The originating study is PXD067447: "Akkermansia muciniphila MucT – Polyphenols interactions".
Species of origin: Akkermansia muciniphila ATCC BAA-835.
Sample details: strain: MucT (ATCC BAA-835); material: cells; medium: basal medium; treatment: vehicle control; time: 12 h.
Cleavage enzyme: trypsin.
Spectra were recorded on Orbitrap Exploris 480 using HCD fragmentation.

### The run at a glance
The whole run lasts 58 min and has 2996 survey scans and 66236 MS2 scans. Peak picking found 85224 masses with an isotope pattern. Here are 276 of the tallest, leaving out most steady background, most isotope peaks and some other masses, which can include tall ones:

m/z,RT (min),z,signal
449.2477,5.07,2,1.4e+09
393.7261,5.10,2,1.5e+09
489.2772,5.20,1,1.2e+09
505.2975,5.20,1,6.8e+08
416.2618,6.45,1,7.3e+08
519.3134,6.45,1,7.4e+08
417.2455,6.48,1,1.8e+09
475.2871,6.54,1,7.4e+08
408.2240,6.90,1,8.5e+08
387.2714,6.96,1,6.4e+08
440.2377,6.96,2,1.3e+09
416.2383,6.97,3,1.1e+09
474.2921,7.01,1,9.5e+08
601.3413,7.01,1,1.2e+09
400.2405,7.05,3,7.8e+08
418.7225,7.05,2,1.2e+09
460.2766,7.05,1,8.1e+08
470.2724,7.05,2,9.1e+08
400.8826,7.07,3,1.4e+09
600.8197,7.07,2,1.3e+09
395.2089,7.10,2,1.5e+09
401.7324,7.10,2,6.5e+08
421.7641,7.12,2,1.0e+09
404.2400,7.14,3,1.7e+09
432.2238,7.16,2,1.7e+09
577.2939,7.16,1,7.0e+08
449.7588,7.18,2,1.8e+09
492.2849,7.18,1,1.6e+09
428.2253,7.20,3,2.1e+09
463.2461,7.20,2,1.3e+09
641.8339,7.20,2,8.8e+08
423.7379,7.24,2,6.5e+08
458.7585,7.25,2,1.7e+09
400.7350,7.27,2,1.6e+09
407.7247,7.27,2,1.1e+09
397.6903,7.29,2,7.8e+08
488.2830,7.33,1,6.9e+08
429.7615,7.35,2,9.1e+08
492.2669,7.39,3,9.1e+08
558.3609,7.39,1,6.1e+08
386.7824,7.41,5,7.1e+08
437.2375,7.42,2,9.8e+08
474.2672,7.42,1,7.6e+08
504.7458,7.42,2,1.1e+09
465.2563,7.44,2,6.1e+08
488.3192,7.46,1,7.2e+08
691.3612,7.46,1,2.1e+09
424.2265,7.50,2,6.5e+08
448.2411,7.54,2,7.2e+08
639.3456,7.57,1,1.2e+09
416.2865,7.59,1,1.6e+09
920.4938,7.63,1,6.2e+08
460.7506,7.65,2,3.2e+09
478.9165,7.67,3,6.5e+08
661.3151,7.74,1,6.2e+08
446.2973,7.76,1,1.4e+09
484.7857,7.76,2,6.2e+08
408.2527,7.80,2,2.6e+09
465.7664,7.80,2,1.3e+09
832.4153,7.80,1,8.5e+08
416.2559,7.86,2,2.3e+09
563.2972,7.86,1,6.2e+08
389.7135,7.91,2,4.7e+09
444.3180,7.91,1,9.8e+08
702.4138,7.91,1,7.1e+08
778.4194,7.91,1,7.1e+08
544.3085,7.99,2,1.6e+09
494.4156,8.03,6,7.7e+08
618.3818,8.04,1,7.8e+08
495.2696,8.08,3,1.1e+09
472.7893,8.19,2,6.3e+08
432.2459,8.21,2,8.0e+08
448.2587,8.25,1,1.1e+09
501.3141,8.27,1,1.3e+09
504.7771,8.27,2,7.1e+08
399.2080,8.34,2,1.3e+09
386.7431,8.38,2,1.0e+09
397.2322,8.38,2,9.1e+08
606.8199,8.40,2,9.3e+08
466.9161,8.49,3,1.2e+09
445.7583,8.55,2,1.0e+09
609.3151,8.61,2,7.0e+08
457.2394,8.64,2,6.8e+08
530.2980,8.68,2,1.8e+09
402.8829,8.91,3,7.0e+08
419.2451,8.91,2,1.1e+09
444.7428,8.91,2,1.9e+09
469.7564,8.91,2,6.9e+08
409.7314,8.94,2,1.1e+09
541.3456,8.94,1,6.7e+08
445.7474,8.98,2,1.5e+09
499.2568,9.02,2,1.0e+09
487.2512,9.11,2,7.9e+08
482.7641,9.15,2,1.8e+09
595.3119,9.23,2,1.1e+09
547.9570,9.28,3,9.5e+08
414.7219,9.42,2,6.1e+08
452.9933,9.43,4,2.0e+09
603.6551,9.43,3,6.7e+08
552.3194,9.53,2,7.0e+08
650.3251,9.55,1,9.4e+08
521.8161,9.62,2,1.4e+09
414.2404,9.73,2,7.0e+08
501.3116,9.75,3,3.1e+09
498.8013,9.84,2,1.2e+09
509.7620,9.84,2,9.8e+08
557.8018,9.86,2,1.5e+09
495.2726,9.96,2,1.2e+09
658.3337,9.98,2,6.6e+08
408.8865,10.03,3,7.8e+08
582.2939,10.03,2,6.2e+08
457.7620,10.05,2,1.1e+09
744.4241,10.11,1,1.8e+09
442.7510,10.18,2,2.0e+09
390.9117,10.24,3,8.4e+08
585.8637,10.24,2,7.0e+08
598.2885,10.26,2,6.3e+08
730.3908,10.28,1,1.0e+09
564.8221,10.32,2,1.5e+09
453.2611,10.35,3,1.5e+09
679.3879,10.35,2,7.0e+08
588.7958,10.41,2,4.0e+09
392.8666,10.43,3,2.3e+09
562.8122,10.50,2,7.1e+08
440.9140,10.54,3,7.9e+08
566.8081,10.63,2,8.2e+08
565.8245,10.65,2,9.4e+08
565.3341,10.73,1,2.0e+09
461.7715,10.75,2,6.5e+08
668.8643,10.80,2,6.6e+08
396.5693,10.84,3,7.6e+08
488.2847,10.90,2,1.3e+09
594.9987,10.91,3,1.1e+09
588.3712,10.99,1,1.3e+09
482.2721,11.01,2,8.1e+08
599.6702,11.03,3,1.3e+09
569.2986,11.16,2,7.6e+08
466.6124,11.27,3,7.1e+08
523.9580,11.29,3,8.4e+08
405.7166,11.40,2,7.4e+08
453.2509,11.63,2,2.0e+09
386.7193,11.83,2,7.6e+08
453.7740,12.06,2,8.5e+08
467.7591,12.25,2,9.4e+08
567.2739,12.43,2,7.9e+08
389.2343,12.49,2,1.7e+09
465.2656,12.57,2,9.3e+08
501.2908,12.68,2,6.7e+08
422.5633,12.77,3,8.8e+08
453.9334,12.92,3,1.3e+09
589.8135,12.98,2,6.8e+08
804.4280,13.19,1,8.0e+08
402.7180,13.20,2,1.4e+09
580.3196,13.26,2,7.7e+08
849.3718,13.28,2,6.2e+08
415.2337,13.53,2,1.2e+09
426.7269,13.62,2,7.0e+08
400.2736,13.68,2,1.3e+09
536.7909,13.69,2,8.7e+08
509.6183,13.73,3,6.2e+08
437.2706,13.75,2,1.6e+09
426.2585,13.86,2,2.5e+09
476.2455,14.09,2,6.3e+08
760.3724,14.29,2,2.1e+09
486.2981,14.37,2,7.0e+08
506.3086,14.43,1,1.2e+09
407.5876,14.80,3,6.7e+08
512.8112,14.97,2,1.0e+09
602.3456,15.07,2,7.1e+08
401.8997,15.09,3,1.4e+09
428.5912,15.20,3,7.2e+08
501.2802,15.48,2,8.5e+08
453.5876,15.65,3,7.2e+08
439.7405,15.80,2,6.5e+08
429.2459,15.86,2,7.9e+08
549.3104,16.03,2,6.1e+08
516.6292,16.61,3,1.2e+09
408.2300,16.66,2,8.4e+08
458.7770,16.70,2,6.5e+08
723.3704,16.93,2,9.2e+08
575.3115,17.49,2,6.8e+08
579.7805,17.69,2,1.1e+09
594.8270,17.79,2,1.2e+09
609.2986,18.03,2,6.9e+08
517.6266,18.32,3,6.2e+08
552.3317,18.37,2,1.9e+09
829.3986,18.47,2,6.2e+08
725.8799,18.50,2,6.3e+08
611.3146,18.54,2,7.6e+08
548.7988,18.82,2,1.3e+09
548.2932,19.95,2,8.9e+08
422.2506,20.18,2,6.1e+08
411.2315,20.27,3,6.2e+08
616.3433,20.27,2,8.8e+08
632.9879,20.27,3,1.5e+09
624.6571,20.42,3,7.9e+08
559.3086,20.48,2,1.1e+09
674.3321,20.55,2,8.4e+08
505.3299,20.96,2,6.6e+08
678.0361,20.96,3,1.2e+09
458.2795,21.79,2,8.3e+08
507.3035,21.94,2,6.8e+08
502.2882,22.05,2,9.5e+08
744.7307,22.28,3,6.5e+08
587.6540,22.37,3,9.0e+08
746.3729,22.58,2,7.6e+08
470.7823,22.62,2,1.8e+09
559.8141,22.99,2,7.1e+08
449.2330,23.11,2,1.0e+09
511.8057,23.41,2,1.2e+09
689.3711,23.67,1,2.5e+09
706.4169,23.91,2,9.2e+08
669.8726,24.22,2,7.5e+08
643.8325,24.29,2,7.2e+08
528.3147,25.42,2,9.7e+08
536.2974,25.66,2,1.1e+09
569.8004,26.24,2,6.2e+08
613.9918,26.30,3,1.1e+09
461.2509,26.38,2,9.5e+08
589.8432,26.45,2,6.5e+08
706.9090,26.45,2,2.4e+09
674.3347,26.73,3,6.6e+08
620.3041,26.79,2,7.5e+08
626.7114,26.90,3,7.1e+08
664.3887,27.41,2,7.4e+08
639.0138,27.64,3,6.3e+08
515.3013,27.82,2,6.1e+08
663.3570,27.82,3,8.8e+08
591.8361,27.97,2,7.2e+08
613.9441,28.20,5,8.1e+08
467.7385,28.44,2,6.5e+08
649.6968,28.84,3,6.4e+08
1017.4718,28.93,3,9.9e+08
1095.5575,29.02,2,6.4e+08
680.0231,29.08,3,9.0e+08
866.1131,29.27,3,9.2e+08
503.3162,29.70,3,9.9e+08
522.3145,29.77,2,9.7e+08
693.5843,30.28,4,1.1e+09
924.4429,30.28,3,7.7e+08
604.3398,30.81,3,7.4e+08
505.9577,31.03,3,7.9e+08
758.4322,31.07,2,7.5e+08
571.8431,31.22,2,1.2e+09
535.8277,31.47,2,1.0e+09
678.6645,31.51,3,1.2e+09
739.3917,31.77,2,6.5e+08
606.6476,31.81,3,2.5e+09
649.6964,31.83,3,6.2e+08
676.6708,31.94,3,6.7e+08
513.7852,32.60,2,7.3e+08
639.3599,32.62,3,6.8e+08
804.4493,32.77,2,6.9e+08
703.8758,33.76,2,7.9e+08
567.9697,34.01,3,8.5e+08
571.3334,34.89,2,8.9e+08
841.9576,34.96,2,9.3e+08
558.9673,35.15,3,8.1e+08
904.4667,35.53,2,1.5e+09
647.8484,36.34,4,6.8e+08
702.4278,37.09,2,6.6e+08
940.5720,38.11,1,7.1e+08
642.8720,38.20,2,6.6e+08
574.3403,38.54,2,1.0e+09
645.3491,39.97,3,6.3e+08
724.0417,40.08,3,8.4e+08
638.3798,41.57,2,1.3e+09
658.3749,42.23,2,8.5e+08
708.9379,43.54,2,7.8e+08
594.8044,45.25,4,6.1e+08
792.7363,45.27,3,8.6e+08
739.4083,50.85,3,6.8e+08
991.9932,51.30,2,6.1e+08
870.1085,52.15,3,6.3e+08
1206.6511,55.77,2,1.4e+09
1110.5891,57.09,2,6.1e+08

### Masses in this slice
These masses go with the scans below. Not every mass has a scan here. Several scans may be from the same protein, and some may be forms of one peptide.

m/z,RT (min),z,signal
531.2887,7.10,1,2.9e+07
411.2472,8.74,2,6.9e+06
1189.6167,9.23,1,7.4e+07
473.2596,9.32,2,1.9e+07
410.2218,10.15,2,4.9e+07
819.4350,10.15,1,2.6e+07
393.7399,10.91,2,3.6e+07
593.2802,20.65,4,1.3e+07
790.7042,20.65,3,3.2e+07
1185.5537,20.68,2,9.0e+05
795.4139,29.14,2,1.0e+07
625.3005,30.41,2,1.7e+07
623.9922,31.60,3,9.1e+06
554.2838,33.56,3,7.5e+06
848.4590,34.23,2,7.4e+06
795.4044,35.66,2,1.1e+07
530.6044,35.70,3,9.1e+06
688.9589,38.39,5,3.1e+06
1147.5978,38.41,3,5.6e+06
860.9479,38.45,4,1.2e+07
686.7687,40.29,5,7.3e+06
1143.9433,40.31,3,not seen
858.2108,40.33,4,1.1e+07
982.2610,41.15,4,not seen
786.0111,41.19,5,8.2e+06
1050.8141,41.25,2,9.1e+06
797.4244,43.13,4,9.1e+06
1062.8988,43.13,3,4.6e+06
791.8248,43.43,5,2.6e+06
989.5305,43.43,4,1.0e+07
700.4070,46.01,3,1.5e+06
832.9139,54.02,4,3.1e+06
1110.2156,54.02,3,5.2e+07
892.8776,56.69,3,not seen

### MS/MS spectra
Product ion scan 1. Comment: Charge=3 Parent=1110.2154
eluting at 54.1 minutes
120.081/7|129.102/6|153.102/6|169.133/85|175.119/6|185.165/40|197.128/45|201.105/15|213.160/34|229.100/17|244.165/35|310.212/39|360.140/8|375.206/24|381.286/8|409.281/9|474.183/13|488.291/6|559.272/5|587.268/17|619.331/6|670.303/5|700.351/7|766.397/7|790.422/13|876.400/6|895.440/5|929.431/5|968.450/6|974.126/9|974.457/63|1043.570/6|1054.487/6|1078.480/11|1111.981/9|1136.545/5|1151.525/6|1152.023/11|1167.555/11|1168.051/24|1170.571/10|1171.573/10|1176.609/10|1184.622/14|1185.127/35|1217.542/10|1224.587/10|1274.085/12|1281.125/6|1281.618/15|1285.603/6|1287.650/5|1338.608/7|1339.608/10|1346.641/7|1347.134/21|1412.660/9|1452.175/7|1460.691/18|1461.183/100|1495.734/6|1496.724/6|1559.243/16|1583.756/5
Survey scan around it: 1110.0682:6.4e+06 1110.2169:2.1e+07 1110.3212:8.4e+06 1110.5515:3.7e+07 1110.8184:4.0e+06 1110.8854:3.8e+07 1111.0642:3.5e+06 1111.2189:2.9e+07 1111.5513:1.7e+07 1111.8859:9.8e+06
Interpretation: VLPVPMMNIINGGAHSDSPIDFQEFMIMPK
Conf.: firm
Protein: Enolase (eno, A0AAX0WI26)
Fragment annotation:
- 244.165: y2
- 375.206: y3
- 488.291: y4
- 619.331: y5
- 766.397: y6
- 895.440: y7
- 1170.571: y9
- 1285.603: y10
- 1495.734: y12
- 1167.555: y21^2
- 1281.125: y23^2
- 1346.641: y24^2
- 1460.691: y26^2
- 213.160: b2
- 310.212: b3
- 409.281: b4
- 129.102: y1-18
- 1452.175: y26-17^2
- 1347.134: b25-17^2
- 1412.660: b26-17^2
- 185.165: a2
- 381.286: a4
- 360.140: internal-PMM
- 474.183: internal-PMMN
- 587.268: internal-PMMNI
- 670.303: internal-PVPMMN
- 700.351: internal-PMMNII
- 120.081: imm(F)
- 1168.051: y21^2+i
- 1171.573: y9+i
- 1281.618: y23^2+i

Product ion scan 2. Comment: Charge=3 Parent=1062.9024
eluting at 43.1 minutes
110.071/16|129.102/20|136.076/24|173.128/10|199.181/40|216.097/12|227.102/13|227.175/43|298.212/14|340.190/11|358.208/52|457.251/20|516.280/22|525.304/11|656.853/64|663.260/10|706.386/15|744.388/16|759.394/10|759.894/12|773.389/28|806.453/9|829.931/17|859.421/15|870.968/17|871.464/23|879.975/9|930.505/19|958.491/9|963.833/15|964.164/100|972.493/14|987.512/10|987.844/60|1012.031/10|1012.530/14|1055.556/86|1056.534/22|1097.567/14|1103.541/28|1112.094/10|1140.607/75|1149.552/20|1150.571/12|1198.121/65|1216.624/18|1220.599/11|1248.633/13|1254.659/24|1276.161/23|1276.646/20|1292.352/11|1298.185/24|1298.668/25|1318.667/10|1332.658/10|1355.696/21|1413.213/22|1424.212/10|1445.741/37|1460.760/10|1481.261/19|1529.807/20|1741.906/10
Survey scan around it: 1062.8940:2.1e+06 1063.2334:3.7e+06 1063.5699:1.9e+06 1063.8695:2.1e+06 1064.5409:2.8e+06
Interpretation: IIAPEISGHDATLQPAIDKIMIDLDGTPNK
Conf.: good
Protein: Enolase (eno, A0AAX0WI26)
Fragment annotation:
- 358.208: y3
- 516.280: y5
- 744.388: y7
- 859.421: y8
- 972.493: y9
- 1103.541: y10
- 1216.624: y11
- 870.968: y16^2
- 963.833: y27^3
- 987.512: y28^3
- 227.175: b2
- 298.212: b3
- 129.102: y1-18
- 199.181: a2
- 525.304: internal-PAIDK
- 110.071: imm(H)
- 871.464: y16^2+i

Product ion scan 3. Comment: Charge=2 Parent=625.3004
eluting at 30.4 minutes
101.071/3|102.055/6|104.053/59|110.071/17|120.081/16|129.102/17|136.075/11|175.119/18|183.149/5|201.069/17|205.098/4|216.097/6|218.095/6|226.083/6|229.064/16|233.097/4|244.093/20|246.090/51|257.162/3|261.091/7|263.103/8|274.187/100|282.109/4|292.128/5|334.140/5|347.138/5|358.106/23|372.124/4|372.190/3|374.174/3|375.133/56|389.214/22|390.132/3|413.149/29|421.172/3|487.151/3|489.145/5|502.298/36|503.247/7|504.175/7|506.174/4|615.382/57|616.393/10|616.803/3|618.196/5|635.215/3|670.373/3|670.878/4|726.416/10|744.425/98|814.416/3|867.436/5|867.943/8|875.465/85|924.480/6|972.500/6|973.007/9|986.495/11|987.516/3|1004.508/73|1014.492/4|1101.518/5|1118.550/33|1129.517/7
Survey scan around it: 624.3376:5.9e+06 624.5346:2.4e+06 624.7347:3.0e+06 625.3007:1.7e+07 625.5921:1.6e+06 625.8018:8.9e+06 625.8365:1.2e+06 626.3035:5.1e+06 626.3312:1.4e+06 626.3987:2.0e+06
Interpretation: MNEMEIIDVR
Conf.: firm
Protein: Enolase (eno, A0AAX0WI26)
Fragment annotation:
- 175.119: y1
- 274.187: y2
- 389.214: y3
- 502.298: y4
- 615.382: y5
- 744.425: y6
- 875.465: y7
- 1004.508: y8
- 1118.550: y9
- 246.090: b2
- 375.133: b3
- 506.174: b4
- 635.215: b5
- 257.162: y2-17
- 372.190: y3-17
- 726.416: y6-18
- 986.495: y8-18
- 1101.518: y9-17
- 229.064: b2-17
- 358.106: b3-17
- 489.145: b4-17
- 618.196: b5-17
- 218.095: a2
- 347.138: a3
- 216.097: internal-NE-28
- 226.083: internal-NE-18
- 233.097: internal-EM-28
- 244.093: internal-NE
- 261.091: internal-EM
- 372.124: internal-EME-18
- 374.174: internal-MEI
- 390.132: internal-EME
- 504.175: internal-NEME
- 102.055: imm(E)
- 104.053: imm(M)

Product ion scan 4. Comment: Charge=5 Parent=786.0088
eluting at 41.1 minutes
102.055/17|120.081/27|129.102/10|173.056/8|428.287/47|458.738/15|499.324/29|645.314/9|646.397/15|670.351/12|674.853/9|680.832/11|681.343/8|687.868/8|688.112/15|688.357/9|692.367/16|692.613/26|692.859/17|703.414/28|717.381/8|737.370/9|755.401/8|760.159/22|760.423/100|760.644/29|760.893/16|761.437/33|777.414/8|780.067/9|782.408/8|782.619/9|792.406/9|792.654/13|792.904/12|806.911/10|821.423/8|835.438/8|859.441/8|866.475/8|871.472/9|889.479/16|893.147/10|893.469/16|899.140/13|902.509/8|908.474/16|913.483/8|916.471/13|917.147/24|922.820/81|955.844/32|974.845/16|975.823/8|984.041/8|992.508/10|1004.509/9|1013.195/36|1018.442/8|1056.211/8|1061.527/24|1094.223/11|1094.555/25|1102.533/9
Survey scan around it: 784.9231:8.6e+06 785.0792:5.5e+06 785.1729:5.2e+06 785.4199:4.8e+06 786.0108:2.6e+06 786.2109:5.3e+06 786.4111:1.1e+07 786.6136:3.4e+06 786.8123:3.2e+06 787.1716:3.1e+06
Interpretation: ESLRYGAEVFHALKDVLHDRGLSTAVGDEGGFAPALK
Conf.: good
Protein: Enolase (eno, A0AAX0WI26)
Fragment annotation:
- 428.287: y4
- 499.324: y5
- 646.397: y6
- 703.414: y7
- 760.423: y8
- 889.479: y9
- 1004.509: y10
- 1061.527: y11
- 645.314: b11^2
- 680.832: b12^2
- 737.370: b13^2
- 908.474: b16^2
- 899.140: b24^3
- 922.820: b25^3
- 955.844: b26^3
- 974.845: b27^3
- 1013.195: b28^3
- 1056.211: b29^3
- 1094.223: b31^3
- 129.102: y1-18
- 871.472: y9-18
- 792.406: b14-18^2
- 792.904: b14-17^2
- 102.055: a1
- 782.408: precursor-18^5
- 782.619: precursor-17^5
- 173.056: internal-GD
- 120.081: imm(F)
- 1094.555: b31^3+i

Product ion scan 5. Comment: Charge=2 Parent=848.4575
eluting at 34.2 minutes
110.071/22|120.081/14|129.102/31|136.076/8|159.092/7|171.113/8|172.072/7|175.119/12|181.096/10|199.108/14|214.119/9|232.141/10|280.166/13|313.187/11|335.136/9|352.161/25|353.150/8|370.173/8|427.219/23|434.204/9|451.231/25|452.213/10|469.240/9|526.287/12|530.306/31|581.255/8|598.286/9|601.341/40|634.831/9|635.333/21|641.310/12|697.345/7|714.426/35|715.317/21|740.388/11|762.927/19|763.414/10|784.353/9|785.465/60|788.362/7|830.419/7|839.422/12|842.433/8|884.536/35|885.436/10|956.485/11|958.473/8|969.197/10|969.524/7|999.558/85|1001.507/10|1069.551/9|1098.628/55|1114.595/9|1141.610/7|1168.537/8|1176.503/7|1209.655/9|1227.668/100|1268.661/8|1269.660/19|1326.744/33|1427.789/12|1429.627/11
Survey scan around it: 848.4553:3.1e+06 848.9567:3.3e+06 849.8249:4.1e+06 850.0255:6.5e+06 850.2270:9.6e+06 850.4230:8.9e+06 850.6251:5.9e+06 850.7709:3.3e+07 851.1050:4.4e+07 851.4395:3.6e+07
Interpretation: GNPTVEVDVALAGGAIGR
Conf.: firm
Protein: Enolase (eno, A0AAX0WI26)
Fragment annotation:
- 175.119: y1
- 232.141: y2
- 530.306: y6
- 601.341: y7
- 714.426: y8
- 785.465: y9
- 884.536: y10
- 999.558: y11
- 1098.628: y12
- 1227.668: y13
- 1326.744: y14
- 1427.789: y15
- 762.927: y16^2
- 172.072: b2
- 370.173: b4
- 469.240: b5
- 598.286: b6
- 697.345: b7
- 1209.655: y13-18
- 352.161: b4-18
- 353.150: b4-17
- 451.231: b5-18
- 452.213: b5-17
- 581.255: b6-17
- 171.113: internal-VA
- 181.096: internal-PT-18
- 199.108: internal-PT
- 313.187: internal-ALAG
- 427.219: internal-PTVE
- 526.287: internal-PTVEV

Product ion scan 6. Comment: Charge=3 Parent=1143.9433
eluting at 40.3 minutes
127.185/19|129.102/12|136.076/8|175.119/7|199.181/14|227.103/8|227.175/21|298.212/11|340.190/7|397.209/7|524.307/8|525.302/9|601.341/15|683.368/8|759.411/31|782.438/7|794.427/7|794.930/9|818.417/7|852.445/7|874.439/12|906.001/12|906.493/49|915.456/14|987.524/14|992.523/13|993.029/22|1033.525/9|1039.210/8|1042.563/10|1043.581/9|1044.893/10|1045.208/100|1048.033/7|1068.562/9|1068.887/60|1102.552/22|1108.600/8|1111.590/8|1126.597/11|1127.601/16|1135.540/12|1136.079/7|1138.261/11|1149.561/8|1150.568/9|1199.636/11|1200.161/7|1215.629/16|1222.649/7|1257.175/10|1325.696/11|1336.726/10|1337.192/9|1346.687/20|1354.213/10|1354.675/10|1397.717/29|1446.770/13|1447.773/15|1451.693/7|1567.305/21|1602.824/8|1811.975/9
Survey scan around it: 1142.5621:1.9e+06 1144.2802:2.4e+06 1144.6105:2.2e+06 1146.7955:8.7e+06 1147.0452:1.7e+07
Relative to scan 2, this peptide measures about 243.12 Da heavier. Recurring here: that scan's b2 and b3. Shifted by that mass: that scan's y3 to 601.341 (y5 here), y5 to 759.411 (y7 here), y7 to 987.524 (y9 here), y8 to 1102.552 (y10 here), y9 to 1215.629 (y11 here).
Interpretation: IIAPEISGHDATLQPAIDKIMIDLDGTPNKSR
Conf.: good
Protein: Enolase (eno, A0AAX0WI26)
Fragment annotation:
- 175.119: y1
- 601.341: y5
- 759.411: y7
- 874.439: y8
- 987.524: y9
- 1102.552: y10
- 1215.629: y11
- 1346.687: y12
- 794.427: y14^2
- 992.523: y18^2
- 227.175: b2
- 298.212: b3
- 524.307: b5
- 1033.525: b10
- 1446.770: b14
- 1042.563: b20^2
- 1048.033: y19-17^2
- 199.181: a2
- 1138.261: precursor-17^3
- 397.209: internal-PAID
- 525.302: internal-PAIDK
- 794.930: y14^2+i
- 993.029: y18^2+i
- 1447.773: b14+i

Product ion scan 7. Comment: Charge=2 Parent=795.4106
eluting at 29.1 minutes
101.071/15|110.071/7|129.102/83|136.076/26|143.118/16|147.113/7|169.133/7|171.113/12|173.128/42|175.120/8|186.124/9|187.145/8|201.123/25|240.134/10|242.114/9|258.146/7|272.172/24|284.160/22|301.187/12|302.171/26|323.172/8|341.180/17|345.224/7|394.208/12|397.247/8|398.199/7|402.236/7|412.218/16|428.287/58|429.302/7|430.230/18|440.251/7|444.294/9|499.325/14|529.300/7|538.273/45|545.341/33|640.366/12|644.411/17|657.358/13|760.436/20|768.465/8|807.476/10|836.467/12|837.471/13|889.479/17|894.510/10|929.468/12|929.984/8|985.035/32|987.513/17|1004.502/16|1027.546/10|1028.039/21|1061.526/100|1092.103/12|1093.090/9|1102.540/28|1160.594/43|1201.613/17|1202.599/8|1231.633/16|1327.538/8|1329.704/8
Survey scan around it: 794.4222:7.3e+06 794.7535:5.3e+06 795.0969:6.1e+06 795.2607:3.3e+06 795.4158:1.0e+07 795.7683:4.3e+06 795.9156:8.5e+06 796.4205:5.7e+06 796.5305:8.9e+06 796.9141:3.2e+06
Against scan 4, the neutral mass is about 2336.20 Da lighter. Recurring here: scan 4's y4, y5, y8, y9, y10 and y11.
Interpretation: GLSTAVGDEGGFAPALK
Conf.: firm
Protein: Enolase (eno, A0AAX0WI26)
Fragment annotation:
- 147.113: y1
- 428.287: y4
- 499.325: y5
- 760.436: y8
- 889.479: y9
- 1004.502: y10
- 1061.526: y11
- 1160.594: y12
- 1231.633: y13
- 171.113: b2
- 258.146: b3
- 430.230: b5
- 529.300: b6
- 129.102: y1-18
- 240.134: b3-18
- 341.180: b4-18
- 412.218: b5-18
- 143.118: a2
- 402.236: a5
- 284.160: internal-LST-18
- 302.171: internal-LST

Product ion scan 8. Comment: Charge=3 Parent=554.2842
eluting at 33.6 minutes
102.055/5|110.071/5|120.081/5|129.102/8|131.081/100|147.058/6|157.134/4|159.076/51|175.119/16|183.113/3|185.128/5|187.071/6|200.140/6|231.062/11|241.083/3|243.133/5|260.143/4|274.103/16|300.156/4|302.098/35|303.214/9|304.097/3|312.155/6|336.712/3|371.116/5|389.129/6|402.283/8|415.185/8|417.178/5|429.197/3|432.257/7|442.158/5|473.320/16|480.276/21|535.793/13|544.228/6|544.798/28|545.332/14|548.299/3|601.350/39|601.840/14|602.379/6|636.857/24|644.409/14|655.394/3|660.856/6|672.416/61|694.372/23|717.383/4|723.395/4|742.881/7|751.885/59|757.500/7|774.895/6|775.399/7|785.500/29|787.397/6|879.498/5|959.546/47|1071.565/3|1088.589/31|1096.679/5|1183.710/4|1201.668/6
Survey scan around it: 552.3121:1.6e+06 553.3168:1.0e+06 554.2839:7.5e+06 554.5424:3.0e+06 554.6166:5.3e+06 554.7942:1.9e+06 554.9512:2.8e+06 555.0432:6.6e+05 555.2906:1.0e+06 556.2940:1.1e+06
Interpretation: SADDALEC[Propionamide]IAQAVKR
Conf.: good
Protein: Enolase (eno, A0AAX0WI26)
Fragment annotation:
- 175.119: y1
- 303.214: y2
- 402.283: y3
- 473.320: y4
- 672.416: y6
- 336.712: y6^2
- 785.500: y7
- 959.546: y8
- 480.276: y8^2
- 1088.589: y9
- 544.798: y9^2
- 1201.668: y10
- 636.857: y11^2
- 694.372: y12^2
- 751.885: y13^2
- 787.397: y14^2
- 159.076: b2
- 274.103: b3
- 389.129: b4
- 655.394: y6-17
- 1071.565: y9-17
- 535.793: y9-18^2
- 742.881: y13-18^2
- 371.116: b4-18
- 442.158: b5-18
- 131.081: a2
- 157.134: internal-AL-28
- 185.128: internal-AL
- 187.071: internal-AD
- 231.062: internal-DD
- 243.133: internal-LE
- 300.156: internal-DAL
- 302.098: internal-ADD
- 304.097: internal-EC[Propionamide]
- 415.185: internal-DDAL
- 417.178: internal-LEC[Propionamide]
- 429.197: internal-DALE
- 102.055: imm(E)

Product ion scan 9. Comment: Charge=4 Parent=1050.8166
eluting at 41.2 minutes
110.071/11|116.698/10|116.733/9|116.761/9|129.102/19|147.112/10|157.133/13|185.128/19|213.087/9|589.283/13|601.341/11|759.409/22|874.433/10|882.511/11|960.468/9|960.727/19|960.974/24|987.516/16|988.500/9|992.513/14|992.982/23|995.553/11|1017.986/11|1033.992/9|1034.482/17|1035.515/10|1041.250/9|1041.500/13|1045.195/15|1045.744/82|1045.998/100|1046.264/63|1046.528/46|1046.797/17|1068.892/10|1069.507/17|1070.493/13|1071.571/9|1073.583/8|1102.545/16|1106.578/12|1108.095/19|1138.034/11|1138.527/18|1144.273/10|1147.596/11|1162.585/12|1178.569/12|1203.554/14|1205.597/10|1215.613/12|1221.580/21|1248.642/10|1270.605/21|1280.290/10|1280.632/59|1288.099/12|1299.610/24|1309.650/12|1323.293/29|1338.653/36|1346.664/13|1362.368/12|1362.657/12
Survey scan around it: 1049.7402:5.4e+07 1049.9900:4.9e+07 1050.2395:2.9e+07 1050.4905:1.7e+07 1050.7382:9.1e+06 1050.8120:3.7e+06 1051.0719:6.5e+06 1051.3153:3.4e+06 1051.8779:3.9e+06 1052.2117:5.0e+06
Interpretation: AVENINKIIAPEVSGHDATLQPAIDKIM[Oxidation]IDLDGTPNKSR
Conf.: tentative
Lower-ranked matches: AVENINKIIAPEVSGH[Oxidation]DATLQPAIDKIMIDLDGTPNKSR (speculative)
Localization is not certain.
Protein: a variant or close relative of Enolase (eno, A0AAX0WI26), if the peptide is right
Fragment annotation (top candidate):
- 601.341: y5
- 759.409: y7
- 874.433: y8
- 987.516: y9
- 1102.545: y10
- 1215.613: y11
- 1362.657: y12
- 882.511: b8
- 1046.528: precursor-17^4
- 110.071: imm(H)

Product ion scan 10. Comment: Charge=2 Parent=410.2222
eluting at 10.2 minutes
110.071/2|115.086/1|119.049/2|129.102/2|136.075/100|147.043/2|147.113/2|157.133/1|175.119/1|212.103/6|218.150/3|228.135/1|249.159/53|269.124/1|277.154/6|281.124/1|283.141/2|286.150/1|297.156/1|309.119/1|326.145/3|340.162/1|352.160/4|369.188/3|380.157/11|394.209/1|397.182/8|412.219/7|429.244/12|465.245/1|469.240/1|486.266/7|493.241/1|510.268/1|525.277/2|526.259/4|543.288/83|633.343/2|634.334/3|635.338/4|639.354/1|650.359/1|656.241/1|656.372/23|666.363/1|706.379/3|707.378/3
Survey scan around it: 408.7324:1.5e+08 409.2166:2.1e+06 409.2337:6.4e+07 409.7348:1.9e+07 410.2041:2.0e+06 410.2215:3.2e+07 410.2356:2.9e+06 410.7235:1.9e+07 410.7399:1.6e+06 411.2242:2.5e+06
Interpretation: YLGGPNAK
Conf.: firm
Protein: Enolase (eno, A0AAX0WI26)
Fragment annotation:
- 147.113: y1
- 218.150: y2
- 429.244: y4
- 486.266: y5
- 543.288: y6
- 656.372: y7
- 277.154: b2
- 129.102: y1-18
- 412.219: y4-17
- 469.240: y5-17
- 526.259: y6-17
- 249.159: a2
- 212.103: internal-PN
- 228.135: internal-LGG
- 269.124: internal-GPN
- 283.141: internal-PNA
- 326.145: internal-GGPN
- 340.162: internal-GPNA
- 136.075: imm(Y)

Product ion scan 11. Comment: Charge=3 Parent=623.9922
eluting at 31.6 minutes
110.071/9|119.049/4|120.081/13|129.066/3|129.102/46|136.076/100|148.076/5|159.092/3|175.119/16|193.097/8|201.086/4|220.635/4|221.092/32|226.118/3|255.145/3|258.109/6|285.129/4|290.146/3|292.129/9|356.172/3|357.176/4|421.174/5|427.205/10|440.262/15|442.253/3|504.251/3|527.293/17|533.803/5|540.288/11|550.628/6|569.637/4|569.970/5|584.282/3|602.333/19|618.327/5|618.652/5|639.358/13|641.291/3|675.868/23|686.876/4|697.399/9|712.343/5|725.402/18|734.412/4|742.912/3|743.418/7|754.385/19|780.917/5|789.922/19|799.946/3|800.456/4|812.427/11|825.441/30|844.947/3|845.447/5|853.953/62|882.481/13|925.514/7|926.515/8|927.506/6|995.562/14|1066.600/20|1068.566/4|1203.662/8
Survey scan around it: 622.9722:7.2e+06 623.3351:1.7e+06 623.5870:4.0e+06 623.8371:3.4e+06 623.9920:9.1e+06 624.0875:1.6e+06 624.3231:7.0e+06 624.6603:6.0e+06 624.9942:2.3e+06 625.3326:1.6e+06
Interpretation: YGAEVFHALKDVLHDR
Conf.: firm
Protein: Enolase (eno, A0AAX0WI26)
Fragment annotation:
- 175.119: y1
- 290.146: y2
- 427.205: y3
- 540.288: y4
- 639.358: y5
- 754.385: y6
- 882.481: y7
- 995.562: y8
- 1066.600: y9
- 533.803: y9^2
- 1203.662: y10
- 602.333: y10^2
- 675.868: y11^2
- 725.402: y12^2
- 789.922: y13^2
- 825.441: y14^2
- 550.628: y14^3
- 853.953: y15^2
- 569.637: y15^3
- 221.092: b2
- 292.129: b3
- 421.174: b4
- 780.917: y13-18^2
- 844.947: y15-18^2
- 193.097: a2
- 129.066: internal-GA
- 201.086: internal-AE
- 258.109: internal-GAE
- 356.172: internal-FHA
- 357.176: internal-GAEV
- 110.071: imm(H)
- 120.081: imm(F)
- 136.076: imm(Y)
- 569.970: y15^3+i
- 845.447: y15-18^2+i
Probable second peptide in the scan: KMFEDNKLLGNFKLDGISPAPR, charge 4, m/z 623.33; its peaks: y4 440.262, y5 527.293, y7 697.399, y8 812.427, y9 925.514

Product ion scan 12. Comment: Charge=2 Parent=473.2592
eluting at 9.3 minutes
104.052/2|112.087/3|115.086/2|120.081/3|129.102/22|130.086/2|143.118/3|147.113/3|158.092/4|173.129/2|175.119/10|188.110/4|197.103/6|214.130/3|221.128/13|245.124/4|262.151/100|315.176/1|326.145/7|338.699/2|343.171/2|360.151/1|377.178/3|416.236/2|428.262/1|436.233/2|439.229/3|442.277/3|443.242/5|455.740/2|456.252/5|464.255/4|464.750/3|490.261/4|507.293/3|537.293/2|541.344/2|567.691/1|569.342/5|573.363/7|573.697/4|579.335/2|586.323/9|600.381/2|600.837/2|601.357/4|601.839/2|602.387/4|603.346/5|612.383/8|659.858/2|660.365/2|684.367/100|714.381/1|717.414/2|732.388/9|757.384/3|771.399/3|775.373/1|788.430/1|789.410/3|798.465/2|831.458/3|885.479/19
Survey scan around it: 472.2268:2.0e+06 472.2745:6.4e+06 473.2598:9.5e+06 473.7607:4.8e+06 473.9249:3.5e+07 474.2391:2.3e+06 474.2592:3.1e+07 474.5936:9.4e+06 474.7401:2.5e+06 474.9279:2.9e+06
Interpretation: GREIIDSR
Conf.: fair
Lower-ranked matches: GREILDSR (speculative)
The sequence fits with Ile and with Leu.
Protein: Enolase (eno, A0AAX0WI26)
Fragment annotation (top candidate):
- 175.119: y1
- 262.151: y2
- 377.178: y3
- 490.261: y4
- 603.346: y5
- 732.388: y6
- 214.130: b2
- 343.171: b3
- 456.252: b4
- 569.342: b5
- 684.367: b6
- 771.399: b7
- 158.092: y1-17
- 245.124: y2-17
- 360.151: y3-17
- 586.323: y5-17
- 714.381: y6-18
- 436.233: y7-17^2
- 197.103: b2-17
- 326.145: b3-17
- 439.229: b4-17
- 315.176: a3
- 428.262: a4
- 541.344: a5
- 464.255: precursor-18^2
- 464.750: precursor-17^2
- 112.087: imm(R-17)

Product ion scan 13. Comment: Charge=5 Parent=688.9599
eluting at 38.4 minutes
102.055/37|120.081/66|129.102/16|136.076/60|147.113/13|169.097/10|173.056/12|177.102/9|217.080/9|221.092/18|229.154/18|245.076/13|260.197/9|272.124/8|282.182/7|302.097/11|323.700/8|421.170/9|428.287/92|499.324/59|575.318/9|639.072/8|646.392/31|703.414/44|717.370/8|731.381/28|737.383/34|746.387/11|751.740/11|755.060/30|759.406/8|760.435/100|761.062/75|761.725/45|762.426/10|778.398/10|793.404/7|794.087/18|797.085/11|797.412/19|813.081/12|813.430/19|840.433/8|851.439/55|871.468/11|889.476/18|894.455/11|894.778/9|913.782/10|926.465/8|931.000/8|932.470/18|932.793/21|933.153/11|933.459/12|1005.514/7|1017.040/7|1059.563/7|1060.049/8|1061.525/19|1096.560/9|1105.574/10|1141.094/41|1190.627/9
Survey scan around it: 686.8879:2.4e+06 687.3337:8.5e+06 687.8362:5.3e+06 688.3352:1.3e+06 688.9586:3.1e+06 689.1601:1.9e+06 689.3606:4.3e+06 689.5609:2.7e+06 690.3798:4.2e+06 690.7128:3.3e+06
Against scan 4, the neutral mass is about 485.24 Da lighter. Recurring here: scan 4's y4, y5, y6, y7, y8, y9 and y11. Shifted by that mass, divided by the ion's charge: scan 4's b24^3 to 737.383 (b20^3 here), b25^3 to 761.062 (b21^3 here), b26^3 to 794.087 (b22^3 here), b28^3 to 851.439 (b24^3 here), b29^3 to 894.455 (b25^3 here).
Interpretation: YGAEVFHALKDVLHDRGLSTAVGDEGGFAPALK
Conf.: good
Protein: Enolase (eno, A0AAX0WI26)
Fragment annotation:
- 147.113: y1
- 260.197: y2
- 428.287: y4
- 499.324: y5
- 646.392: y6
- 323.700: y6^2
- 703.414: y7
- 760.435: y8
- 889.476: y9
- 1061.525: y11
- 221.092: b2
- 421.170: b4
- 1105.574: b20^2
- 737.383: b20^3
- 1141.094: b21^2
- 761.062: b21^3
- 1190.627: b22^2
- 794.087: b22^3
- 851.439: b24^3
- 894.455: b25^3
- 932.470: b27^3
- 129.102: y1-18
- 871.468: y9-18
- 1096.560: b20-18^2
- 169.097: internal-AP
- 173.056: internal-GD
- 217.080: internal-DE-28
- 245.076: internal-DE
- 272.124: internal-VGD
- 282.182: internal-PAL
- 302.097: internal-GDE
- 102.055: imm(E)
- 120.081: imm(F)
- 136.076: imm(Y)

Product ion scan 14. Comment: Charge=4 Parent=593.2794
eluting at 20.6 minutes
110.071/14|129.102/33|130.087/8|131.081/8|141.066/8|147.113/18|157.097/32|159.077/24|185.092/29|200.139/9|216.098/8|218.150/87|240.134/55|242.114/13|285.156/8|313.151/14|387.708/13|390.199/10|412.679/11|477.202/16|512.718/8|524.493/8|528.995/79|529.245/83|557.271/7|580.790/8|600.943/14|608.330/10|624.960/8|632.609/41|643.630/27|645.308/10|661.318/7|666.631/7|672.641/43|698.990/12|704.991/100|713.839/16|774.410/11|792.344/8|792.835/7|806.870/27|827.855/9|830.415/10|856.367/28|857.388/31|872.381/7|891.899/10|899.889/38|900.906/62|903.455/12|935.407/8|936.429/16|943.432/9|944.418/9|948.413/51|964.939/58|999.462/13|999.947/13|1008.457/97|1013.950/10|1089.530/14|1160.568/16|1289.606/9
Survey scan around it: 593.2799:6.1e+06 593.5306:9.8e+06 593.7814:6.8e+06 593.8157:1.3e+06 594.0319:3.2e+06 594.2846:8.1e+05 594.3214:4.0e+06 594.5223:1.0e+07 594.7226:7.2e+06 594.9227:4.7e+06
Interpretation: ASVPSGASTGEHEAWELRDGDAK
Conf.: firm
Protein: Enolase (eno, A0AAX0WI26)
Fragment annotation:
- 147.113: y1
- 218.150: y2
- 390.199: y4
- 661.318: y6
- 774.410: y7
- 387.708: y7^2
- 903.455: y8
- 1089.530: y9
- 1160.568: y10
- 580.790: y10^2
- 1289.606: y11
- 645.308: y11^2
- 713.839: y12^2
- 806.870: y14^2
- 857.388: y15^2
- 900.906: y16^2
- 600.943: y16^3
- 936.429: y17^2
- 964.939: y18^2
- 643.630: y18^3
- 1008.457: y19^2
- 672.641: y19^3
- 704.991: y20^3
- 528.995: y20^4
- 159.077: b2
- 129.102: y1-18
- 130.087: y1-17
- 200.139: y2-18
- 891.899: y16-18^2
- 999.947: y19-17^2
- 141.066: b2-18
- 240.134: b3-18
- 131.081: a2
- 157.097: internal-PS-28
- 185.092: internal-PS
- 216.098: internal-SGA
- 242.114: internal-PSG
- 313.151: internal-PSGA
- 110.071: imm(H)
- 529.245: y20^4+i

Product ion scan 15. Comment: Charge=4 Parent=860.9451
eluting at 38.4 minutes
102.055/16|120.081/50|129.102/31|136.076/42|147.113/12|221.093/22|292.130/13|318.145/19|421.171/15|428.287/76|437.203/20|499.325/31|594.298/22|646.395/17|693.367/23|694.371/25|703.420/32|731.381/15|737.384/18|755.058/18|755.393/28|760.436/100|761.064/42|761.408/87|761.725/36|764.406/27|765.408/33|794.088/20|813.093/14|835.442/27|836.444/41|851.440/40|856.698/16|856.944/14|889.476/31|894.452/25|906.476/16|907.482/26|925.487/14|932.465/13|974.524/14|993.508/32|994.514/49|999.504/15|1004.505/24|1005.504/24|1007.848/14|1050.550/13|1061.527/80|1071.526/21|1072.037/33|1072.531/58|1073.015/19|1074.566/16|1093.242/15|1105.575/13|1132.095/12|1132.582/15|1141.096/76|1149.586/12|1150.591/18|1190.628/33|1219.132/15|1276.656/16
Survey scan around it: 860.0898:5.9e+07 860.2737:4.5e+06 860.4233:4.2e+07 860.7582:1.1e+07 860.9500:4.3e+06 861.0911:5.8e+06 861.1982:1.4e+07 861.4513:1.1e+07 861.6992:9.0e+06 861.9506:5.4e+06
Same neutral mass as scan 13, in a different charge state and at about the same time. Shared peaks include scan 13's y1, y4, y5, y6, y7, y8, y9 and y11.
Interpretation: YGAEVFHALKDVLHDRGLSTAVGDEGGFAPALK
Conf.: firm
Protein: Enolase (eno, A0AAX0WI26)
Fragment annotation:
- 147.113: y1
- 428.287: y4
- 499.325: y5
- 646.395: y6
- 703.420: y7
- 760.436: y8
- 889.476: y9
- 1004.505: y10
- 1061.527: y11
- 999.504: y20^2
- 925.487: y27^3
- 974.524: y28^3
- 1050.550: y30^3
- 1093.242: y32^3
- 221.093: b2
- 292.130: b3
- 421.171: b4
- 1105.575: b20^2
- 737.384: b20^3
- 1141.096: b21^2
- 761.064: b21^3
- 1190.628: b22^2
- 794.088: b22^3
- 1219.132: b23^2
- 813.093: b23^3
- 1276.656: b24^2
- 851.440: b24^3
- 894.452: b25^3
- 932.465: b27^3
- 129.102: y1-18
- 1132.095: b21-18^2
- 1132.582: b21-17^2
- 856.698: precursor-17^4
- 102.055: imm(E)
- 120.081: imm(F)
- 136.076: imm(Y)
- 856.944: precursor-17^4+i
- 1005.504: y10+i
Probable second peptide in the scan: STFTPFAEKMESAGVSAAAVNAFSR, charge 3, m/z 859.42; its peaks: b4 437.203, y5 594.298, y6 693.367, y7 764.406, y8 835.442, y9 906.476, y10 993.508

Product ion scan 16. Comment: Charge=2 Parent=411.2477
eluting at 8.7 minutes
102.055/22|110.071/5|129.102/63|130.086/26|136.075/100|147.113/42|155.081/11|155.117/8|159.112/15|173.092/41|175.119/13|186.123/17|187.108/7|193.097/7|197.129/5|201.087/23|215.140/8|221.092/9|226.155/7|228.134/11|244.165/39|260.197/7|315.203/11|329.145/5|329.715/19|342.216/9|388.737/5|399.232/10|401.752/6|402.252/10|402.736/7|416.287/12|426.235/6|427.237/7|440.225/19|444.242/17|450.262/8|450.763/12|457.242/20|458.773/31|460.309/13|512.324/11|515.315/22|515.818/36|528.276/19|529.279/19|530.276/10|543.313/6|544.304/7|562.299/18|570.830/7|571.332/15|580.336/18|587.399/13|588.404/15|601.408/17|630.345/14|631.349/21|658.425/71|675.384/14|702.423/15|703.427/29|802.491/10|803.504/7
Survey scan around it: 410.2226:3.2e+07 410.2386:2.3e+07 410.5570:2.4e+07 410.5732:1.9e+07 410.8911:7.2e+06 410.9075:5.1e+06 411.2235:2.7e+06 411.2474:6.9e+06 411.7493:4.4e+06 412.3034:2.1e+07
Interpretation: YGGKGVLK
Conf.: firm
Protein: Enolase (eno, A0AAX0WI26)
Fragment annotation:
- 147.113: y1
- 260.197: y2
- 416.287: y4
- 601.408: y6
- 658.425: y7
- 329.715: y7^2
- 221.092: b2
- 562.299: b6
- 675.384: b7
- 129.102: y1-18
- 130.086: y1-17
- 193.097: a2
- 402.736: precursor-17^2
- 136.075: imm(Y)
Probable second peptide in the scan: KAAADAASVEAPK, charge 3, m/z 410.22; its peaks: y2 244.165, y3 315.203, b4 342.216, y4 444.242, b5 457.242, b6 528.276, y5 543.313, y6 630.345

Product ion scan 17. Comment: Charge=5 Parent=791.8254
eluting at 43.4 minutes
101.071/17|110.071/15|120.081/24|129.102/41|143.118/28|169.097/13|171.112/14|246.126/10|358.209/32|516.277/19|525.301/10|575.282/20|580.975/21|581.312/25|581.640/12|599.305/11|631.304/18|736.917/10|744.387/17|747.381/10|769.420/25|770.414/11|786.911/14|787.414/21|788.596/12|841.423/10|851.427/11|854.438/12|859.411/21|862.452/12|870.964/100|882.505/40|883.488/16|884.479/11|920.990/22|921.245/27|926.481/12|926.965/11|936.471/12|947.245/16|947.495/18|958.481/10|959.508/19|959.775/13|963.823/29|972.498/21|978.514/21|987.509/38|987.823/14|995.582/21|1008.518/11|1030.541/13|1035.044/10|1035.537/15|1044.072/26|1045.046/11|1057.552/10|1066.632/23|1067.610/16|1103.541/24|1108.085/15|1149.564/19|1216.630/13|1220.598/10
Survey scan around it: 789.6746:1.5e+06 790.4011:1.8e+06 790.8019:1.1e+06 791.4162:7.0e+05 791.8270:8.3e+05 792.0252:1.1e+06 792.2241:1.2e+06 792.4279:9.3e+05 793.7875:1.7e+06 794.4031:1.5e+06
Against scan 2, the neutral mass is about 768.41 Da heavier. Recurring here: scan 2's y5, y7, y8, y9, y10, y11, y16^2 and y27^3. Shifted by that mass: scan 2's b2 to 995.582 (b9 here), b3 to 1066.632 (b10 here).
Interpretation: AVENINKIIAPEISGHDATLQPAIDKIMIDLDGTPNK
Conf.: good
Protein: Enolase (eno, A0AAX0WI26)
Fragment annotation:
- 358.209: y3
- 516.277: y5
- 631.304: y6
- 744.387: y7
- 859.411: y8
- 972.498: y9
- 1103.541: y10
- 1216.630: y11
- 786.911: y14^2
- 870.964: y16^2
- 580.975: y16^3
- 963.823: y27^3
- 171.112: b2
- 769.420: b7
- 882.505: b8
- 995.582: b9
- 1066.632: b10
- 987.509: b19^2
- 1044.072: b20^2
- 1108.085: b21^2
- 129.102: y1-18
- 862.452: y16-17^2
- 926.481: y17-17^2
- 525.301: b10-17^2
- 978.514: b19-18^2
- 1035.044: b20-18^2
- 1035.537: b20-17^2
- 143.118: a2
- 169.097: internal-AP
- 101.071: imm(Q)
- 110.071: imm(H)
- 581.312: y16^3+i
- 787.414: y14^2+i

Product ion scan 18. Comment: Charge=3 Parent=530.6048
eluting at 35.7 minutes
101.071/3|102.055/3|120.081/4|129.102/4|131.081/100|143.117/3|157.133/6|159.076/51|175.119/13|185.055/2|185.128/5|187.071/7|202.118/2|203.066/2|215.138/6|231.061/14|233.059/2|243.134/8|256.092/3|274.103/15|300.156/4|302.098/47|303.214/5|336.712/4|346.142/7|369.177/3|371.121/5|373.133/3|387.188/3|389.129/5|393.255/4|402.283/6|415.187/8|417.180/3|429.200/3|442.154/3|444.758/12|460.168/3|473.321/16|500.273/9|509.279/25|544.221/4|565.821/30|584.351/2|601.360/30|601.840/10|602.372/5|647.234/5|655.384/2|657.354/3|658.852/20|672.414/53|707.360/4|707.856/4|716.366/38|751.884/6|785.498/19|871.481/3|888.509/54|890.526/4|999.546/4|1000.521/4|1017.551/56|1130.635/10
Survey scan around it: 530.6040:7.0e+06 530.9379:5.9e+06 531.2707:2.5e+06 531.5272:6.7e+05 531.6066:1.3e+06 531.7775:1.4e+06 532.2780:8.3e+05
Compared with scan 8, this peptide measures about 71.04 Da lighter. Recurring here: that scan's b4, y1, y2, y3, y4, y6, y6^2 and y7. Shifted by that mass, divided by the ion's charge: that scan's y8 to 888.509, y8^2 to 444.758, y9 to 1017.551, y9^2 to 509.279, y10 to 1130.635.
Interpretation: SADDALECIAQAVKR
Conf.: firm
Protein: Enolase (eno, A0AAX0WI26)
Fragment annotation:
- 175.119: y1
- 303.214: y2
- 402.283: y3
- 473.321: y4
- 672.414: y6
- 336.712: y6^2
- 785.498: y7
- 393.255: y7^2
- 888.509: y8
- 444.758: y8^2
- 1017.551: y9
- 509.279: y9^2
- 1130.635: y10
- 565.821: y10^2
- 658.852: y12^2
- 716.366: y13^2
- 751.884: y14^2
- 159.076: b2
- 274.103: b3
- 389.129: b4
- 460.168: b5
- 584.351: y5-17
- 655.384: y6-17
- 871.481: y8-17
- 999.546: y9-18
- 1000.521: y9-17
- 500.273: y9-18^2
- 707.360: y13-18^2
- 707.856: y13-17^2
- 256.092: b3-18
- 371.121: b4-18
- 442.154: b5-18
- 131.081: a2
- 157.133: internal-AL-28
- 185.128: internal-AL
- 187.071: internal-AD
- 203.066: internal-DD-28
- 215.138: internal-LE-28
- 231.061: internal-DD
- 233.059: internal-EC
- 243.134: internal-LE
- 300.156: internal-DAL
- 302.098: internal-ADD
- 346.142: internal-LEC
- 373.133: internal-ADDA
- 417.180: internal-ALEC
- 429.200: internal-DALE
- 101.071: imm(Q)
- 102.055: imm(E)

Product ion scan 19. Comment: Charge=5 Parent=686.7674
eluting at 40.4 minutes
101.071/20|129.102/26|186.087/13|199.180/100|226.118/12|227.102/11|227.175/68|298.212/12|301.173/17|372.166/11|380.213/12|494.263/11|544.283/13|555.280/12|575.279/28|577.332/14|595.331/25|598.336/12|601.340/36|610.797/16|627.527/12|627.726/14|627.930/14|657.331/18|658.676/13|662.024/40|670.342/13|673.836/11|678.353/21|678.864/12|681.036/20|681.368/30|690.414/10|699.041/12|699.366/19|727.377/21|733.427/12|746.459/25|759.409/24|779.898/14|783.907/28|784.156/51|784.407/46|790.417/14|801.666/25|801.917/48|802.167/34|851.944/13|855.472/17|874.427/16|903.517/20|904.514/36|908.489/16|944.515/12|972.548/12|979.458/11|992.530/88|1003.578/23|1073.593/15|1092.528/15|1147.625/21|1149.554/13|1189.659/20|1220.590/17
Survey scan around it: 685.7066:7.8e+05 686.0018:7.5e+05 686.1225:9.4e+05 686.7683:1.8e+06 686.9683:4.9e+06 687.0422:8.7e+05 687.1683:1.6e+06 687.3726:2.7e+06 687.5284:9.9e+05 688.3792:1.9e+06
Same neutral mass as scan 6, in a different charge state and at about the same time. Recurring here: that scan's b2, b3, y5, y7, y8 and y18^2.
Interpretation: IIAPEISGHDATLQPAIDKIMIDLDGTPNKSR
Conf.: good
Protein: Enolase (eno, A0AAX0WI26)
Fragment annotation:
- 601.340: y5
- 301.173: y5^2
- 759.409: y7
- 380.213: y7^2
- 874.427: y8
- 494.263: y9^2
- 673.836: y12^2
- 851.944: y15^2
- 908.489: y16^2
- 992.530: y18^2
- 662.024: y18^3
- 227.175: b2
- 298.212: b3
- 855.472: b17-18^2
- 199.180: a2
- 101.071: imm(Q)

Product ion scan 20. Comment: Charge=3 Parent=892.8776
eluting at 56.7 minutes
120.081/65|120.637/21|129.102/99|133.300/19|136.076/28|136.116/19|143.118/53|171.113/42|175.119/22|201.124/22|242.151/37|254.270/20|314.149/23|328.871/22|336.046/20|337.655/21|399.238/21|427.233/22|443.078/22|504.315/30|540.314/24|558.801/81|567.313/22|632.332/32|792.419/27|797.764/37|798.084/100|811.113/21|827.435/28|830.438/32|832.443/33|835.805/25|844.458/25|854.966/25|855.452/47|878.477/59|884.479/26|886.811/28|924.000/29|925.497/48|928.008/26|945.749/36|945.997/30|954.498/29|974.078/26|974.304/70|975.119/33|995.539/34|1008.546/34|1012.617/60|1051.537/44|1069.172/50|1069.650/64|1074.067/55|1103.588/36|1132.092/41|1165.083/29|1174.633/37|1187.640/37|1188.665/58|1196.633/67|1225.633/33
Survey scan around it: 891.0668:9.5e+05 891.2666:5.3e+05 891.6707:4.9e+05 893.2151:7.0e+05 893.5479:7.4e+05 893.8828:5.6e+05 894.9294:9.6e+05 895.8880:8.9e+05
Interpretation: LGANAILGVSLAVAKAAAIQLNLPLFK
Conf.: tentative
Protein: Enolase (eno, A0AAX0WI26), if the peptide is right
Fragment annotation:
- 504.315: y4
- 1012.617: y20^2
- 1069.172: y21^2
- 171.113: b2
- 242.151: b3
- 427.233: b5
- 540.314: b6
- 129.102: y1-18
- 143.118: a2
- 399.238: a5
- 120.081: imm(F)

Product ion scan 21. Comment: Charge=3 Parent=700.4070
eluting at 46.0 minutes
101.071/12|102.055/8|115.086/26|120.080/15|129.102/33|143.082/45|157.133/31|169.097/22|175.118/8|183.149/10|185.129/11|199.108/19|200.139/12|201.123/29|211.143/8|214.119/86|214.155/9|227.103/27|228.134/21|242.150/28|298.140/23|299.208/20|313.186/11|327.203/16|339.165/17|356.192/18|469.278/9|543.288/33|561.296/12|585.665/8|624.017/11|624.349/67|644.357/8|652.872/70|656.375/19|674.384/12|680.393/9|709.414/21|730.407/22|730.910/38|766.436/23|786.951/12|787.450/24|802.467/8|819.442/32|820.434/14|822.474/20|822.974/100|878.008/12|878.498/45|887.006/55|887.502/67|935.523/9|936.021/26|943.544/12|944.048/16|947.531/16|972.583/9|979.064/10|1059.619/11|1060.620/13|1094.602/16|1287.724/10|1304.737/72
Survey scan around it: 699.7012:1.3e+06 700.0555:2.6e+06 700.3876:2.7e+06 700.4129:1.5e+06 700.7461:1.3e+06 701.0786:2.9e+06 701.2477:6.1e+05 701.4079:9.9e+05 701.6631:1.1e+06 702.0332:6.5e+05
Interpretation: AAAIQLNLPLFKYLGGPNAK
Conf.: firm
Protein: Enolase (eno, A0AAX0WI26)
Fragment annotation:
- 543.288: y6
- 656.375: y7
- 819.442: y8
- 947.531: y9
- 1094.602: y10
- 1304.737: y12
- 652.872: y12^2
- 709.414: y13^2
- 766.436: y14^2
- 822.974: y15^2
- 887.006: y16^2
- 943.544: y17^2
- 979.064: y18^2
- 143.082: b2
- 214.119: b3
- 327.203: b4
- 129.102: y1-18
- 200.139: y2-18
- 201.123: y2-17
- 644.357: y12-17^2
- 878.498: y16-17^2
- 115.086: a2
- 299.208: a4
- 157.133: internal-AI-28
- 183.149: internal-LP-28
- 185.129: internal-AI
- 211.143: internal-LP
- 214.155: internal-IQ-28
- 228.134: internal-LN
- 242.150: internal-IQ
- 313.186: internal-AIQ
- 356.192: internal-QLN
- 469.278: internal-IQLN
- 101.071: imm(Q)
- 120.080: imm(F)
- 887.502: y16^2+i
- 944.048: y17^2+i
Probable second peptide in the scan: DLPEAITADISGLKLGESLR, charge 3, m/z 700.05; its peaks: y1 175.118, y5 561.296, y6 674.384, y9 972.583, y10 1059.619, y12 1287.724

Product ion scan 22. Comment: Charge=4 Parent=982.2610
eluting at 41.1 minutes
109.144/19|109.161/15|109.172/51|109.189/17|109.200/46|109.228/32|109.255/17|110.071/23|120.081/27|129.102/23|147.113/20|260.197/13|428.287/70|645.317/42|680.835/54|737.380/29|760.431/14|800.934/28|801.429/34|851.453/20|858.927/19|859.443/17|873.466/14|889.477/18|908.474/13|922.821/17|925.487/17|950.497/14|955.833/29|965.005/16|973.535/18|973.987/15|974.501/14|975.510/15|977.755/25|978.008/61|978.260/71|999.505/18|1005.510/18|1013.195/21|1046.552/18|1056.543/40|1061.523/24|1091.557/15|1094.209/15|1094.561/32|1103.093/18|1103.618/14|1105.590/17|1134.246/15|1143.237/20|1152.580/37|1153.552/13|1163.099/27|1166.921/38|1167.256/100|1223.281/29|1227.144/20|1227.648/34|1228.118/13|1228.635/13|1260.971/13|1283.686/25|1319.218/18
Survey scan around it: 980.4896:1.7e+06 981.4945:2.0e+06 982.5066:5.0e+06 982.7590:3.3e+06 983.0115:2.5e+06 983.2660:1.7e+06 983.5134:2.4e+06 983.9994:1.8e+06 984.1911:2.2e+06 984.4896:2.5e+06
Same neutral mass as scan 4, at another charge and at about the same time. Shared peaks include scan 4's b25^3, b26^3, b28^3, b31^3, y4, y8, y9 and y11.
Interpretation: ESLRYGAEVFHALKDVLHDRGLSTAVGDEGGFAPALK
Conf.: firm
Protein: Enolase (eno, A0AAX0WI26)
Fragment annotation:
- 147.113: y1
- 260.197: y2
- 428.287: y4
- 760.431: y8
- 889.477: y9
- 1061.523: y11
- 873.466: y18^2
- 999.505: y20^2
- 1105.590: y22^2
- 1163.099: y23^2
- 1227.144: y24^2
- 1283.686: y25^2
- 1319.218: y26^2
- 925.487: y27^3
- 974.501: y28^3
- 1005.510: b9
- 1152.580: b10
- 645.317: b11^2
- 680.835: b12^2
- 737.380: b13^2
- 801.429: b14^2
- 858.927: b15^2
- 908.474: b16^2
- 965.005: b17^2
- 922.821: b25^3
- 955.833: b26^3
- 1013.195: b28^3
- 1094.209: b31^3
- 1143.237: b32^3
- 1166.921: b33^3
- 129.102: y1-18
- 977.755: precursor-18^4
- 978.008: precursor-17^4
- 110.071: imm(H)
- 120.081: imm(F)
- 978.260: precursor-17^4+i
- 1167.256: b33^3+i
- 1227.648: y24^2+i

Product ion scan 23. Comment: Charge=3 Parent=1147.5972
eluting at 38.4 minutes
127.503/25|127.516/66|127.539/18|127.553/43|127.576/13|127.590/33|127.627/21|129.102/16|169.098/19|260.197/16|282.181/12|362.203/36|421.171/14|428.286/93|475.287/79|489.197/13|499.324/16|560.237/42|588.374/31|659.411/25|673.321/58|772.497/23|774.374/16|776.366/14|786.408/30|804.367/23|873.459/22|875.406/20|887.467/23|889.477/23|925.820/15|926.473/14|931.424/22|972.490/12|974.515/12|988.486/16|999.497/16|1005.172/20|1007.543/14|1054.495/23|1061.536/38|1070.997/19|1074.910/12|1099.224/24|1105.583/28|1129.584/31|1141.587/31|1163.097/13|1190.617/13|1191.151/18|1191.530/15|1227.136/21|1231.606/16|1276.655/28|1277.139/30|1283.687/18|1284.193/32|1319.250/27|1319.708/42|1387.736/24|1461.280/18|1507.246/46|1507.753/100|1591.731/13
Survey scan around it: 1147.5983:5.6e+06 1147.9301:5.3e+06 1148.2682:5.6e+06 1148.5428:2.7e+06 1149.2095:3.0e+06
Same neutral mass as scan 13, in a different charge state and at about the same time. Shared peaks include that scan's b4, b20^2, b22^2, y2, y4, y5, y9 and y11.
Interpretation: YGAEVFHALKDVLHDRGLSTAVGDEGGFAPALK
Conf.: firm
Protein: Enolase (eno, A0AAX0WI26)
Fragment annotation:
- 260.197: y2
- 428.286: y4
- 499.324: y5
- 889.477: y9
- 1061.536: y11
- 873.459: y18^2
- 999.497: y20^2
- 1163.097: y23^2
- 1227.136: y24^2
- 1283.687: y25^2
- 1387.736: y27^2
- 1461.280: y28^2
- 421.171: b4
- 804.367: b7
- 875.406: b8
- 988.486: b9
- 1231.606: b11
- 926.473: b16^2
- 1105.583: b20^2
- 1190.617: b22^2
- 1276.655: b24^2
- 1507.246: b29^2
- 129.102: y1-18
- 786.408: y17-18^2
- 1141.587: precursor-18^3
- 282.181: internal-PAL
- 1284.193: y25^2+i
- 1507.753: b29^2+i

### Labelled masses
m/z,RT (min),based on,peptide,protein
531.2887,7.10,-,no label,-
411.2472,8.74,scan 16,YGGKGVLK,eno
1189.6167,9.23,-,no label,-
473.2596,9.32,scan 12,GREIIDSR (I or L uncertain),eno
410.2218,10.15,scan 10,YLGGPNAK,eno
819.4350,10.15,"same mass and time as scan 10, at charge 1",YLGGPNAK,eno
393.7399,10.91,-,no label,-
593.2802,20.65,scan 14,ASVPSGASTGEHEAWELRDGDAK,eno
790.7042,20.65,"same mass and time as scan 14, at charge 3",ASVPSGASTGEHEAWELRDGDAK,eno
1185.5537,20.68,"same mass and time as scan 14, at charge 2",ASVPSGASTGEHEAWELRDGDAK,eno
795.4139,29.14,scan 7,GLSTAVGDEGGFAPALK,eno
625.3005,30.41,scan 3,MNEMEIIDVR,eno
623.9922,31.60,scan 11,YGAEVFHALKDVLHDR,eno
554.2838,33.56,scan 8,SADDALEC[Propionamide]IAQAVKR,eno
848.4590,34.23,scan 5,GNPTVEVDVALAGGAIGR,eno
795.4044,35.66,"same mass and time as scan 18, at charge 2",SADDALECIAQAVKR,eno
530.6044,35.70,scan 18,SADDALECIAQAVKR,eno
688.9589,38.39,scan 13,YGAEVFHALKDVLHDRGLSTAVGDEGGFAPALK,eno
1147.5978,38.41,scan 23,YGAEVFHALKDVLHDRGLSTAVGDEGGFAPALK,eno
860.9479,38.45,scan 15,YGAEVFHALKDVLHDRGLSTAVGDEGGFAPALK,eno
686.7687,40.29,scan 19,IIAPEISGHDATLQPAIDKIMIDLDGTPNKSR,eno
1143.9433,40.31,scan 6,IIAPEISGHDATLQPAIDKIMIDLDGTPNKSR,eno
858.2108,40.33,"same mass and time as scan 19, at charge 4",IIAPEISGHDATLQPAIDKIMIDLDGTPNKSR,eno
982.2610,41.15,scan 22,ESLRYGAEVFHALKDVLHDRGLSTAVGDEGGFAPALK,eno
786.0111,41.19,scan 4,ESLRYGAEVFHALKDVLHDRGLSTAVGDEGGFAPALK,eno
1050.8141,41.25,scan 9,AVENINKIIAPEVSGHDATLQPAIDKIM[Oxidation]IDLDGTPNKSR (only a guess),"a variant or close relative of eno, if the peptide is right"
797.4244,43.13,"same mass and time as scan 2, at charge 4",IIAPEISGHDATLQPAIDKIMIDLDGTPNK,eno
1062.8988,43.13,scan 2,IIAPEISGHDATLQPAIDKIMIDLDGTPNK,eno
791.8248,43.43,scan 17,AVENINKIIAPEISGHDATLQPAIDKIMIDLDGTPNK,eno
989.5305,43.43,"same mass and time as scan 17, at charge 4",AVENINKIIAPEISGHDATLQPAIDKIMIDLDGTPNK,eno
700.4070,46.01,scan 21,AAAIQLNLPLFKYLGGPNAK,eno
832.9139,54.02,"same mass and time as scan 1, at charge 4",VLPVPMMNIINGGAHSDSPIDFQEFMIMPK,eno
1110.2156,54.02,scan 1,VLPVPMMNIINGGAHSDSPIDFQEFMIMPK,eno
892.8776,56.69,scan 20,LGANAILGVSLAVAKAAAIQLNLPLFK (uncertain),"eno, if the peptide is right"

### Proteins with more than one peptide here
- Scans 1, 2, 3, 4, 5, 6, 7, 8, 10, 11, 12, 13, 14, 15, 16, 17, 18, 19, 21, 22 and 23: 16 peptides of Enolase (eno, A0AAX0WI26). These scans cover residues 1-59, 61-107, 123-172 and 179-230 of its 429 residues. Scans 9 and 20 may belong here too.